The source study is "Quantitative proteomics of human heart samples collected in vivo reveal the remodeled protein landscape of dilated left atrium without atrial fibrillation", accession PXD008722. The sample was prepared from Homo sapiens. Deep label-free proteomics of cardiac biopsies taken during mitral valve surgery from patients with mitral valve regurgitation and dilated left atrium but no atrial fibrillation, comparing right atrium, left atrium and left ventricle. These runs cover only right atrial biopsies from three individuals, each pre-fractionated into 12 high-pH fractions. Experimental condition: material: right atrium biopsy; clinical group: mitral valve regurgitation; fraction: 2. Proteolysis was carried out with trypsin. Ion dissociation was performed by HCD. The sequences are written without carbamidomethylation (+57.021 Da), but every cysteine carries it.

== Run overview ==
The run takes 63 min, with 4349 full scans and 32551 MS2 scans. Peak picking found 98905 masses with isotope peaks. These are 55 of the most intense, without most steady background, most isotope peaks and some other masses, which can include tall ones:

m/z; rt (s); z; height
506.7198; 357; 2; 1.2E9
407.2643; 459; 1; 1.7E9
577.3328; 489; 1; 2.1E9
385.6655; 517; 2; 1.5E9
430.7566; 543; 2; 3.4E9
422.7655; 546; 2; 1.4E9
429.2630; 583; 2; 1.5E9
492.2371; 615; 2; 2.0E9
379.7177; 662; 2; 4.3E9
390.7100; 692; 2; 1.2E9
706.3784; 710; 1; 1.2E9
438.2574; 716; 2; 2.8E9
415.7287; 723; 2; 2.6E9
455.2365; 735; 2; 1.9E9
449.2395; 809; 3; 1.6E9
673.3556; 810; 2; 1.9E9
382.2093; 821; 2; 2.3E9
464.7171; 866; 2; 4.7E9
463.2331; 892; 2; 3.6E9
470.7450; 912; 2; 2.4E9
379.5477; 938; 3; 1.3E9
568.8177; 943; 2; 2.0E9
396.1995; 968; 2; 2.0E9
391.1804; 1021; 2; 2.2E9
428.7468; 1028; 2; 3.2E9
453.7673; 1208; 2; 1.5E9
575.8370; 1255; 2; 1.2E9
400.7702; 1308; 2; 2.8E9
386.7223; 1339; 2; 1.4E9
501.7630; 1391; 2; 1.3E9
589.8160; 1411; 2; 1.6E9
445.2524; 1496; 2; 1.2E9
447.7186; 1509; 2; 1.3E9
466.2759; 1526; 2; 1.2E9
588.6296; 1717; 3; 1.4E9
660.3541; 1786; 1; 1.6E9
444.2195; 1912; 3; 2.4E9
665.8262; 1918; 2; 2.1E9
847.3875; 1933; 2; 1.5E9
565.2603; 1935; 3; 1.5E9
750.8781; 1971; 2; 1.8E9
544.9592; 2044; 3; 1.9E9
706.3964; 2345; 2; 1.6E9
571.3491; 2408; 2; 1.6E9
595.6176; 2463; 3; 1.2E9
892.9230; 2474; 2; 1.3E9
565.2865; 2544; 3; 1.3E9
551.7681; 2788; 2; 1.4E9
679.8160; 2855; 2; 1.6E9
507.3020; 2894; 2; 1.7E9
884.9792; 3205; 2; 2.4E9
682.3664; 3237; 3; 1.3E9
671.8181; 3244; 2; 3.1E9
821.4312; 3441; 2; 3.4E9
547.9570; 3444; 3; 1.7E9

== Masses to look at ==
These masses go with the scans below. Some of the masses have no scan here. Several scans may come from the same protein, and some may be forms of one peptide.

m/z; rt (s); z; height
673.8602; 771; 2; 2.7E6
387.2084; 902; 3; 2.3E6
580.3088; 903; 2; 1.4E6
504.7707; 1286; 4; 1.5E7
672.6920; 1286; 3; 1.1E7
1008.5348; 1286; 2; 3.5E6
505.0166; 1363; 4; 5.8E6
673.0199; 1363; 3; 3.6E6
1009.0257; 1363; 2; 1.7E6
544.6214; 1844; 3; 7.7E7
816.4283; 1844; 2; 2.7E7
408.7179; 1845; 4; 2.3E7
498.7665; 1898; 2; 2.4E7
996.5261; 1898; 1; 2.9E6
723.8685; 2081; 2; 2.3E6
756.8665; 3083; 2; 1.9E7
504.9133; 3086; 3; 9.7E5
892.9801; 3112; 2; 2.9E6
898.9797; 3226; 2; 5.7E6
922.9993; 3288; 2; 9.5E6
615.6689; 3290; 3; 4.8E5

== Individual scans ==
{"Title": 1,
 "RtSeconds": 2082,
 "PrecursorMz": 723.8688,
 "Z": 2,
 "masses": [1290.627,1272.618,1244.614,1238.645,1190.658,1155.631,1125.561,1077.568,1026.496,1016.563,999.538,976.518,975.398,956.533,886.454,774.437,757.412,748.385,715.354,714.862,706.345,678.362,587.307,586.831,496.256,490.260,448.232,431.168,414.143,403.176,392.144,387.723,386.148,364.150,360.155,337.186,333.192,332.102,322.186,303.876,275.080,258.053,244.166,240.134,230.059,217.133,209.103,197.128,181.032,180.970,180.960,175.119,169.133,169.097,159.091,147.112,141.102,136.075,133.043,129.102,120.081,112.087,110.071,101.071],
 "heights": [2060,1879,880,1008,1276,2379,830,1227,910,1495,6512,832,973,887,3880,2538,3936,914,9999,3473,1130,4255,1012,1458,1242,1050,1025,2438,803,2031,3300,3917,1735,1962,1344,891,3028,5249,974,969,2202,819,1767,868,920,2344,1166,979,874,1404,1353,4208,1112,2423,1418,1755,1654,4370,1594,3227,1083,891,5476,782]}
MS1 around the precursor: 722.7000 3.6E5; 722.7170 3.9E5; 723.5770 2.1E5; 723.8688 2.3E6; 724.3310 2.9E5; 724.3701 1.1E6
Identified fragments: 112.087 (Imm-R-NH3) | 133.043 (a1) | 175.119 (y1) | 258.053 (b2-NH3) | 275.080 (b2) | 332.102 (b3) | 387.723 (y6++) | 403.176 (a4) | 414.143 (b4-NH3) | 431.168 (b4) | 448.232 (y3) | 586.831 (y10++) | 587.307 (y4-NH3) | 714.862 (p-H2O++) | 715.354 (p-NH3++) | 757.412 (y6-NH3) | 774.437 (y6) | 886.454 (y7-NH3) | 999.538 (y8-NH3) | 1016.563 (y8) | 1155.631 (y10-NH3) | 1244.614 (a11) | 1272.618 (b11)
Suggested sequence: CNGVLEGIRICR
Est. probability: 0.99
Protein: Myosin-6 (MYH6, P13533) (or a close relative)

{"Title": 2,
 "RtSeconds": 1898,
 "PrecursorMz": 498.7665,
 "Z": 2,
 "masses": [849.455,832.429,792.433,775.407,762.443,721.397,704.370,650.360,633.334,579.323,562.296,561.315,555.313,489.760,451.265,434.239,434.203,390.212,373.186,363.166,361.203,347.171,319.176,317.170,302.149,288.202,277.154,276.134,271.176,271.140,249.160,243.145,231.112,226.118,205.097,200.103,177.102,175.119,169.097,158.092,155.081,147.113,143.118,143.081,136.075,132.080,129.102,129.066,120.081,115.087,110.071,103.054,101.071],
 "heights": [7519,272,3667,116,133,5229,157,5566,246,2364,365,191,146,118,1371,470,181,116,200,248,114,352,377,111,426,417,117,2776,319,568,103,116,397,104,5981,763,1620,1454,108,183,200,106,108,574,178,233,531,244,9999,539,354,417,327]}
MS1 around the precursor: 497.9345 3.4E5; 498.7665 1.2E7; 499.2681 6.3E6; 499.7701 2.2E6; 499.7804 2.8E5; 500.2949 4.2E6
Identified fragments: 101.071 (Imm-Q) | 115.087 (internal-AA-CO) | 120.081 (Imm-F) | 129.066 (internal-GA) | 136.075 (Imm-Y) | 143.081 (internal-AA) | 158.092 (y1-NH3) | 175.119 (y1) | 177.102 (a2) | 200.103 (internal-AQ) | 205.097 (b2) | 249.160 (internal-YL-CO) | 271.140 (internal-AAQ) | 271.176 (y2-NH3) | 276.134 (b3) | 277.154 (internal-YL) | 288.202 (y2) | 317.170 (y5-NH3++) | 319.176 (a4) | 347.171 (b4) | 361.203 (y6++) | 363.166 (internal-AQY) | 434.203 (internal-AAQY) | 434.239 (y3-NH3) | 451.265 (y3) | 489.760 (p-H2O++) | 561.315 (y4-H2O) | 562.296 (y4-NH3) | 579.323 (y4) | 633.334 (y5-NH3) | 650.360 (y5) | 704.370 (y6-NH3) | 721.397 (y6) | 775.407 (y7-NH3) | 792.433 (y7) | 832.429 (y8-NH3) | 849.455 (y8)
Suggested sequence: FGAAAQYLR
Est. probability: 0.99
Protein: Myosin-6 (MYH6, P13533)

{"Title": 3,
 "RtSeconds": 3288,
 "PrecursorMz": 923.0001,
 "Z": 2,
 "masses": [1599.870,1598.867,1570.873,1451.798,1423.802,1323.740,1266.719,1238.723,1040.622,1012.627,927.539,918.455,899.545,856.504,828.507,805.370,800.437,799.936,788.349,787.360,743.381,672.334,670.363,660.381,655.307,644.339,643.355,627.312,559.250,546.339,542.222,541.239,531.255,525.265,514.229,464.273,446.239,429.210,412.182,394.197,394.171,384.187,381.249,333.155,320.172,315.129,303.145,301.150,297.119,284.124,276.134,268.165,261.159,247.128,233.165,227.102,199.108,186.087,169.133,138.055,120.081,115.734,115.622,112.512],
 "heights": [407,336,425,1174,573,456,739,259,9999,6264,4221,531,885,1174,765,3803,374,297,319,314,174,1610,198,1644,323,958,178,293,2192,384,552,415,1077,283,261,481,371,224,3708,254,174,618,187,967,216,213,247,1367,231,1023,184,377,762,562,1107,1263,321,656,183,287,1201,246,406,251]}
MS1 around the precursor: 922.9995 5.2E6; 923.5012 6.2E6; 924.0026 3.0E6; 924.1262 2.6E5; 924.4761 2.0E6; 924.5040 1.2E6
Identified fragments: 120.081 (Imm-F) | 186.087 (internal-GQ) | 199.108 (internal-PE-CO) | 227.102 (internal-PE) | 233.165 (internal-FI-CO) | 247.128 (y2) | 261.159 (internal-FI) | 268.165 (internal-PVA) | 276.134 (internal-QF) | 284.124 (internal-PEG) | 297.119 (internal-EGQ-H2O) | 303.145 (b2-NH3) | 315.129 (internal-EGQ) | 320.172 (b2) | 333.155 (internal-GQF) | 381.249 (internal-PVAI) | 394.197 (y3) | 412.182 (internal-PEGQ) | 446.239 (internal-GQFI) | 464.273 (b8++) | 546.339 (b4) | 559.250 (internal-PEGQF) | 643.355 (b5-NH3) | 660.381 (b5) | 672.334 (internal-PEGQFI) | 787.360 (y7-H2O) | 788.349 (y7-NH3) | 799.936 (b14++) | 800.437 (b14++ isotope) | 805.370 (y7) | 828.507 (a7) | 856.504 (b7) | 899.545 (a8) | 918.455 (y8) | 927.539 (b8) | 1012.627 (a9) | 1040.622 (b9) | 1238.723 (a11) | 1266.719 (b11) | 1323.740 (b12) | 1423.802 (a13) | 1451.798 (b13) | 1570.873 (a14) | 1598.867 (b14) | 1599.870 (b14 isotope)
Suggested sequence: YRILNPVAIPEGQFID
Est. probability: 0.99
Protein: Myosin-6 (MYH6, P13533)

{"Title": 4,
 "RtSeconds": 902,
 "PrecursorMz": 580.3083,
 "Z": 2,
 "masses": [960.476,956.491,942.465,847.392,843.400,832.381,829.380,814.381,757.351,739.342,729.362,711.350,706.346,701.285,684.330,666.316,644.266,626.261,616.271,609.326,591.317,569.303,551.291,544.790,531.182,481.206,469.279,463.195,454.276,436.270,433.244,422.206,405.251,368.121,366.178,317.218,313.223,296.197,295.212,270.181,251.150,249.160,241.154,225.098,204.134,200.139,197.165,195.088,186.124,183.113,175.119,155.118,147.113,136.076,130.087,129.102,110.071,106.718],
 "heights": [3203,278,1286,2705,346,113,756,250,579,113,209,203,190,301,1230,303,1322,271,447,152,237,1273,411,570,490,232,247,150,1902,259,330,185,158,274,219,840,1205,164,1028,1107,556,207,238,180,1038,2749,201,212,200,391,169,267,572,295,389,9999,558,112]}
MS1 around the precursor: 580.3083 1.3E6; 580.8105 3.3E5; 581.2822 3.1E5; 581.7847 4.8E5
Identified fragments: 110.071 (Imm-H) | 129.102 (y1-H2O) | 130.087 (y1-NH3) | 136.076 (Imm-Y) | 147.113 (y1) | 183.113 (b2-NH3) | 186.124 (y2-H2O) | 200.139 (b2) | 204.134 (y2) | 251.150 (internal-HL) | 295.212 (b3-H2O) | 296.197 (b3-NH3) | 313.223 (b3) | 317.218 (y3) | 366.178 (internal-N(deam)HL) | 368.121 (internal-DN(deam)H) | 405.251 (internal-KLY) | 422.206 (b7++) | 436.270 (y4-H2O) | 454.276 (y4) | 481.206 (internal-DN(deam)HL) | 531.182 (internal-YDN(deam)H) | 544.790 (y9++) | 569.303 (y5) | 591.317 (b5) | 666.316 (y6-H2O) | 684.330 (y6) | 706.346 (b6) | 829.380 (y7-H2O) | 843.400 (b7) | 847.392 (y7) | 942.465 (y8-H2O) | 956.491 (b8) | 960.476 (y8)
Suggested sequence: AKLYDN(deam)HLGK
Est. probability: 0.99
Protein: Myosin-6 (MYH6, P13533)

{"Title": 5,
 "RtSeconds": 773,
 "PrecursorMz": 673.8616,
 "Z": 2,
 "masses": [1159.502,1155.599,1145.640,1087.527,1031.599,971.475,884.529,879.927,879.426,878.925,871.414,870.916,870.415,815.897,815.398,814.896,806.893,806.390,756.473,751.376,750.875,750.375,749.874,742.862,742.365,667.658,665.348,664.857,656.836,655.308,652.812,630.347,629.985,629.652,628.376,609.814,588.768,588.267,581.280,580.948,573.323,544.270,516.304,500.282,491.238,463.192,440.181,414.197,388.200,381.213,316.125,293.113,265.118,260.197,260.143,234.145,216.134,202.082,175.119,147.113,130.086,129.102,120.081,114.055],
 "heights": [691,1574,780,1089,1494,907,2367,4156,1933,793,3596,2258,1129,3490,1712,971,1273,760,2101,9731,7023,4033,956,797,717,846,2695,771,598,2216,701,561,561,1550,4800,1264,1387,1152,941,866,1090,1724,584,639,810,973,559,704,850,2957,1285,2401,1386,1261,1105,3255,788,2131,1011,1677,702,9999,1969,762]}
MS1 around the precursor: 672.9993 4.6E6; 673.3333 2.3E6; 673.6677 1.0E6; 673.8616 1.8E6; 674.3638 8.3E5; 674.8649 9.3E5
Identified fragments: 120.081 (Imm-F) | 129.102 (y1-H2O) | 130.086 (y1-NH3) | 147.113 (y1) | 202.082 (b2) | 260.197 (y2) | 316.125 (b3) | 463.192 (b4) | 516.304 (y8++) | 544.270 (b9++) | 573.323 (y9++) | 628.376 (y5) | 630.347 (y10++) | 664.857 (p-H2O++) | 665.348 (p-NH3++) | 756.473 (y6) | 884.529 (y7) | 1031.599 (y8) | 1087.527 (b9) | 1145.640 (y9)
Suggested sequence: SNNFQKPRN(deam)IK
Est. probability: 0.95
Protein: Myosin-6 (MYH6, P13533)

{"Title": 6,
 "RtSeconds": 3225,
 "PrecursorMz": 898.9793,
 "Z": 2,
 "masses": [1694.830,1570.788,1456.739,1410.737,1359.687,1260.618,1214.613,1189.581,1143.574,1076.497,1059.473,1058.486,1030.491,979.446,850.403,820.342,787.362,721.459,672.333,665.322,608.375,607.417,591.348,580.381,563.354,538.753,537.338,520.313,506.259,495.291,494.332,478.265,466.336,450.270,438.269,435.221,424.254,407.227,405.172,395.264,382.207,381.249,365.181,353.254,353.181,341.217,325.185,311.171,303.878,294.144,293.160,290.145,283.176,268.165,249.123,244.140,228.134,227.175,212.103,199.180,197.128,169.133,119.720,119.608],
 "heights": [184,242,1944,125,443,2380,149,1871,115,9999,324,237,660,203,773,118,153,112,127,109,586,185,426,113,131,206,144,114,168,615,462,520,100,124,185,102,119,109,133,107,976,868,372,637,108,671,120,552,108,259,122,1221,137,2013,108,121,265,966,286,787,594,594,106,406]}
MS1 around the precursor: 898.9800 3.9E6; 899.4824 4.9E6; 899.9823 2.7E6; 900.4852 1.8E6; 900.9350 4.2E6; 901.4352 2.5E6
Identified fragments: 169.133 (internal-PV-CO) | 197.128 (internal-PV) | 199.180 (a2) | 212.103 (internal-NP) | 227.175 (b2) | 228.134 (internal-LN) | 268.165 (internal-PVA) | 290.145 (y2) | 311.171 (internal-NPV) | 325.185 (internal-LNP) | 341.217 (b3) | 381.249 (internal-PVAI) | 382.207 (internal-NPVA) | 405.172 (y3) | 424.254 (internal-LNPV) | 438.269 (b4) | 520.313 (b5-NH3) | 537.338 (b5) | 538.753 (y9++) | 580.381 (a6) | 591.348 (b6-NH3) | 608.375 (b6) | 665.322 (y5) | 672.333 (internal-PEGQFI) | 721.459 (b7) | 850.403 (y7) | 979.446 (y8) | 1058.486 (y9-H2O) | 1059.473 (y9-NH3) | 1076.497 (y9) | 1189.581 (y10) | 1260.618 (y11) | 1359.687 (y12) | 1456.739 (y13) | 1570.788 (y14)
Suggested sequence: ILNPVAIPEGQFIDS(fo)R
Est. probability: 0.90
Protein: Myosin-6 (MYH6, P13533)

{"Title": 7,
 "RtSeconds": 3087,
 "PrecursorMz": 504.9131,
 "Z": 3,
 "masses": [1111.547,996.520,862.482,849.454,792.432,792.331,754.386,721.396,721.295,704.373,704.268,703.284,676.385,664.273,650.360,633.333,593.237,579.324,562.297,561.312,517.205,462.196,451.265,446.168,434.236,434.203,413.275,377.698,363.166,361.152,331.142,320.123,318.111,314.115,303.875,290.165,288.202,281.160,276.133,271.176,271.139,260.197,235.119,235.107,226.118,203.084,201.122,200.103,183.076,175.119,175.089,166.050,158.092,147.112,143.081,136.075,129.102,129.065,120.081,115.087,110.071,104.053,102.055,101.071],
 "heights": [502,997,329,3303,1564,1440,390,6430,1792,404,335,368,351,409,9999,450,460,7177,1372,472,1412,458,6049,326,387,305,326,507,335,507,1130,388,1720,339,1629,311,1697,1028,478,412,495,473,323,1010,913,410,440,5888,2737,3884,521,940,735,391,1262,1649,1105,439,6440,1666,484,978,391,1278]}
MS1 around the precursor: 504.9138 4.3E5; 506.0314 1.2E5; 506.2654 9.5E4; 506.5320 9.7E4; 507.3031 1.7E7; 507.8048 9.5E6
Relative to scan 2, the neutral mass is about 516.20 Da heavier. Shared peaks include scan 2's y1, y2, y3, y4, y5, y6, y7 and y8. Shifted by that mass: that scan's b2 to 721.295 (b7 here), b3 to 792.331 (b8 here).
Identified fragments: 101.071 (Imm-Q) | 104.053 (Imm-M) | 115.087 (internal-AA-CO) | 120.081 (Imm-F) | 129.065 (internal-GA) | 136.075 (Imm-Y) | 143.081 (internal-AA) | 158.092 (y1-NH3) | 175.089 (internal-MA-CO) | 175.119 (y1) | 183.076 (b2-NH3) | 200.103 (b2) | 203.084 (internal-MA) | 271.139 (internal-AAQ) | 271.176 (y2-NH3) | 276.133 (internal-FGA) | 288.202 (y2) | 290.165 (y4++) | 314.115 (b3-NH3) | 318.111 (internal-MAD) | 320.123 (internal-DFG) | 331.142 (b3) | 363.166 (internal-AQY) | 434.203 (internal-AAQY) | 434.236 (y3-NH3) | 446.168 (internal-QMAD) | 451.265 (y3) | 517.205 (b5) | 561.312 (y4-H2O) | 562.297 (y4-NH3) | 579.324 (y4) | 633.333 (y5-NH3) | 650.360 (y5) | 664.273 (b6) | 703.284 (b7-H2O) | 704.268 (b7-NH3) | 704.373 (y6-NH3) | 721.295 (b7) | 721.396 (y6) | 792.331 (b8) | 792.432 (y7) | 849.454 (y8) | 996.520 (y9) | 1111.547 (y10)
Suggested sequence: AQMADFGAAAQYLR
Est. probability: 0.99
Protein: Myosin-6 (MYH6, P13533)

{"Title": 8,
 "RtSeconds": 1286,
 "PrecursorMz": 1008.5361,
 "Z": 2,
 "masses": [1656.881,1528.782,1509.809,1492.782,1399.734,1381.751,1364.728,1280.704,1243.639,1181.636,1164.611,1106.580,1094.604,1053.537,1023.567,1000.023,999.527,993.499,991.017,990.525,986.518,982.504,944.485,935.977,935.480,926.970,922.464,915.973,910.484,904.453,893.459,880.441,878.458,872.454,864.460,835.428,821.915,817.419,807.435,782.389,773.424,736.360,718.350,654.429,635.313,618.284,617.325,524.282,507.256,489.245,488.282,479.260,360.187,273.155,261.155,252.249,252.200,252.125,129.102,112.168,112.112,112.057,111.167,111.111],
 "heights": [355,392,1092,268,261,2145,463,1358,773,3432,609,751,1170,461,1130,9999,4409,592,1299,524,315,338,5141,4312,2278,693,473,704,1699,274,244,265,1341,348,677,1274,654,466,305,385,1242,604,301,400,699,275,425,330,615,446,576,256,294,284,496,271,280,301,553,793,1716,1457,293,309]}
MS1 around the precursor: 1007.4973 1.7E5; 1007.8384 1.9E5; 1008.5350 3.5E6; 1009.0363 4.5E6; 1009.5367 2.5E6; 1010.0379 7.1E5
Identified fragments: 129.102 (y1-H2O) | 261.155 (y2) | 273.155 (b3) | 360.187 (b4) | 479.260 (a5) | 488.282 (y4) | 489.245 (b5-H2O) | 507.256 (b5) | 617.325 (y5) | 618.284 (b6-NH3) | 635.313 (b6) | 718.350 (b7-H2O) | 736.360 (b7) | 773.424 (y6) | 807.435 (a8) | 817.419 (b8-H2O) | 821.915 (b15++) | 835.428 (b8) | 872.454 (y15++) | 878.458 (b16++) | 893.459 (y7-NH3) | 904.453 (b9-H2O) | 910.484 (y7) | 915.973 (y16++) | 922.464 (b9) | 926.970 (b17-NH3++) | 935.480 (b17++) | 935.977 (y17-NH3++) | 944.485 (y17++) | 993.499 (b10) | 999.527 (p-H2O++) | 1000.023 (p-NH3++) | 1023.567 (y8) | 1094.604 (y9) | 1106.580 (b11) | 1164.611 (y10-NH3) | 1181.636 (y10) | 1243.639 (b12) | 1280.704 (y11) | 1364.728 (y12-NH3) | 1381.751 (y12) | 1399.734 (b13) | 1492.782 (y13-NH3) | 1509.809 (y13) | 1528.782 (b14) | 1656.881 (y14)
Suggested sequence: KGSSFQTVSALHRENLNK
Est. probability: 0.99
Protein: Myosin-6 (MYH6, P13533) (or a close relative)

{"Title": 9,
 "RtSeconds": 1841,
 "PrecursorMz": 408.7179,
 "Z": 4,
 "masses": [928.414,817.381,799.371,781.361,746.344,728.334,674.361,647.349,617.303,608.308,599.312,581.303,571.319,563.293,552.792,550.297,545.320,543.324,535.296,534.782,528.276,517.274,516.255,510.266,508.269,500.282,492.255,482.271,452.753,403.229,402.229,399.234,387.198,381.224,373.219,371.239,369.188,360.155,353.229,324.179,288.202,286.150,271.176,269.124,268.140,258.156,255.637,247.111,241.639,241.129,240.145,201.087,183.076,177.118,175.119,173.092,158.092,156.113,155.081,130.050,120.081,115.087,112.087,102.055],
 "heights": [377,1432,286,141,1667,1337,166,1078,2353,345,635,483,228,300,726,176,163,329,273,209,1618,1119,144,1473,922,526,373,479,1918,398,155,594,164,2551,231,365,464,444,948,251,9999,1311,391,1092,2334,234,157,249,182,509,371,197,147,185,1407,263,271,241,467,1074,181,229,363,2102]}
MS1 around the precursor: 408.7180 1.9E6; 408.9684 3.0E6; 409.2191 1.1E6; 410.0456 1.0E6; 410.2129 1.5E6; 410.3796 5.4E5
Identified fragments: 102.055 (a1) | 112.087 (Imm-R-NH3) | 120.081 (Imm-F) | 158.092 (y1-NH3) | 173.092 (internal-EA-CO) | 175.119 (y1) | 183.076 (internal-EA-H2O) | 201.087 (internal-EA) | 255.637 (b4-H2O++) | 258.156 (a2) | 268.140 (b2-H2O) | 269.124 (b2-NH3) | 271.176 (y2-NH3) | 286.150 (b2) | 288.202 (y2) | 324.179 (y5++) | 360.155 (internal-PFD) | 369.188 (internal-Q(deam)TR-H2O) | 371.239 (a3) | 381.224 (b3-H2O) | 387.198 (internal-Q(deam)TR) | 399.234 (b3) | 402.229 (y6++) | 403.229 (y3) | 452.753 (y7++) | 500.282 (a4) | 508.269 (y8-H2O++) | 510.266 (b4-H2O) | 516.255 (internal-RPFD) | 517.274 (y8++) | 528.276 (b4) | 550.297 (y4) | 552.792 (y9++) | 571.319 (a5) | 581.303 (b5-H2O) | 599.312 (b5) | 608.308 (y10-H2O++) | 647.349 (y5)
Suggested sequence: ERLEAQ(deam)TRPFDIR
Est. probability: 0.99
Protein: Myosin-6 (MYH6, P13533)

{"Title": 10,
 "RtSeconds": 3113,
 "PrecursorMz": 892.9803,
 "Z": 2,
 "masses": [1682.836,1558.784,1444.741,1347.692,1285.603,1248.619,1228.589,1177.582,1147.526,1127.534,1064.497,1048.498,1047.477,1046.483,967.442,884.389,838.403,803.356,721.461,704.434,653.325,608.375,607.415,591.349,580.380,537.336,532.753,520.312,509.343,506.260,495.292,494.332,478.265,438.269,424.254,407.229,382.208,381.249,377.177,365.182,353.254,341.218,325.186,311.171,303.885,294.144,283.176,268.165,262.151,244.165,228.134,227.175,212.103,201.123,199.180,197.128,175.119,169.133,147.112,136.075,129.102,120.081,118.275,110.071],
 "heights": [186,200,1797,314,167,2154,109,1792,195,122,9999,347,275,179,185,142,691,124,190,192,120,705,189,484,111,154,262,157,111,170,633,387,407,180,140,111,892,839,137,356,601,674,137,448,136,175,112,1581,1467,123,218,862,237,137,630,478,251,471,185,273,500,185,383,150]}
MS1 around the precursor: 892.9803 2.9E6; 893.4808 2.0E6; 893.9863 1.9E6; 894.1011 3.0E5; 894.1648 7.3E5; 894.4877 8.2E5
Identified fragments: none made
Suggested sequence: no confident match

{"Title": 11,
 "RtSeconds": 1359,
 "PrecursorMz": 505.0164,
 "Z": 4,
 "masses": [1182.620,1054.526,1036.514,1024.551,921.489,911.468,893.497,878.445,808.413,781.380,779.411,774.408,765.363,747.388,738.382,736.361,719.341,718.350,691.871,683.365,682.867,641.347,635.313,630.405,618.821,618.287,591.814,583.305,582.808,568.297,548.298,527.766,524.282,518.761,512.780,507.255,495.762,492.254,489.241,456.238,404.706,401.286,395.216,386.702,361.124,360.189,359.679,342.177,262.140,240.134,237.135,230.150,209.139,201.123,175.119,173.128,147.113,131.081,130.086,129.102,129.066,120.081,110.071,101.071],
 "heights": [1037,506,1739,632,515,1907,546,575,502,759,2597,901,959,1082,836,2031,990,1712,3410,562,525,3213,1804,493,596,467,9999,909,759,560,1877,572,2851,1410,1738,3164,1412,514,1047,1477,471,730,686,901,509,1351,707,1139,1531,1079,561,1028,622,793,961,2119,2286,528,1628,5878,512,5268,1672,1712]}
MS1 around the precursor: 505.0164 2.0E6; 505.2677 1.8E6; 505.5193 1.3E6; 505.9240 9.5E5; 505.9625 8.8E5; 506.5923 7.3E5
Compared with scan 8, this peptide measures about 0.98 Da heavier. Shared peaks include that scan's b4, b5, b6 and b7. Moved by the same mass: scan 8's y2 to 262.140, y6 to 774.408, y7 to 911.468, y8 to 1024.551, y10 to 1182.620.
Identified fragments: 101.071 (Imm-Q) | 110.071 (Imm-H) | 120.081 (Imm-F) | 129.102 (y1-H2O) | 130.086 (y1-NH3) | 147.113 (y1) | 173.128 (internal-TV-CO) | 201.123 (internal-TV) | 262.140 (y2) | 342.177 (b4-H2O) | 359.679 (b7-H2O++) | 360.189 (b4) | 456.238 (y7++) | 489.241 (b5-H2O) | 507.255 (b5) | 512.780 (y8++) | 548.298 (y9++) | 582.808 (y10-H2O++) | 583.305 (y10-NH3++) | 591.814 (y10++) | 618.287 (b6-NH3) | 635.313 (b6) | 641.347 (y11++) | 682.867 (y12-H2O++) | 683.365 (y12-NH3++) | 691.871 (y12++) | 718.350 (b7-H2O) | 719.341 (b7-NH3) | 736.361 (b7) | 747.388 (y13-NH3++) | 774.408 (y6) | 911.468 (y7) | 1024.551 (y8) | 1182.620 (y10)
Suggested sequence: KGSSFQTVSALHRENLN(deam)K
Est. probability: 0.95
Protein: Myosin-6 (MYH6, P13533) (or a close relative)

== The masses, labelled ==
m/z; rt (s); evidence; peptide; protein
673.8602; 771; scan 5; SNNFQKPRN(deam)IK; MYH6
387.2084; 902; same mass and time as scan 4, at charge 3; AKLYDN(deam)HLGK; MYH6
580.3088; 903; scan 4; AKLYDN(deam)HLGK; MYH6
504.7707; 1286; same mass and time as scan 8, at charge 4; KGSSFQTVSALHRENLNK; MYH6 (or a close relative)
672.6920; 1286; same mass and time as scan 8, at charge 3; KGSSFQTVSALHRENLNK; MYH6 (or a close relative)
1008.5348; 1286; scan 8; KGSSFQTVSALHRENLNK; MYH6 (or a close relative)
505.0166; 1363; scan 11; KGSSFQTVSALHRENLN(deam)K; MYH6 (or a close relative)
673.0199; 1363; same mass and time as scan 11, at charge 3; KGSSFQTVSALHRENLN(deam)K; MYH6 (or a close relative)
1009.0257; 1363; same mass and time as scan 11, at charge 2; KGSSFQTVSALHRENLN(deam)K; MYH6 (or a close relative)
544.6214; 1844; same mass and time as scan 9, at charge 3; ERLEAQ(deam)TRPFDIR; MYH6
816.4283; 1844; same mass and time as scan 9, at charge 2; ERLEAQ(deam)TRPFDIR; MYH6
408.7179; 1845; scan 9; ERLEAQ(deam)TRPFDIR; MYH6
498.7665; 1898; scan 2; FGAAAQYLR; MYH6
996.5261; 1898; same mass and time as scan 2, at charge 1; FGAAAQYLR; MYH6
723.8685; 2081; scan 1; CNGVLEGIRICR; MYH6 (or a close relative)
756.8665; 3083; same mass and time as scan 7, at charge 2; AQMADFGAAAQYLR; MYH6
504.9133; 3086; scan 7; AQMADFGAAAQYLR; MYH6
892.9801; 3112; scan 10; no label; -
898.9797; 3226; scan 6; ILNPVAIPEGQFIDS(fo)R; MYH6
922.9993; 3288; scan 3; YRILNPVAIPEGQFID; MYH6
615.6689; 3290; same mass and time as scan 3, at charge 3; YRILNPVAIPEGQFID; MYH6

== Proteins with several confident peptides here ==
- Scans 1, 2, 3, 4, 5, 6, 7, 8, 9 and 11: 9 peptides of Myosin-6 (MYH6, P13533). These scans cover residues 4-17, 22-34, 551-571, 642-659, 697-708 and 724-741 of its 1939 residues. 2 of the peptides could also come from a close relative.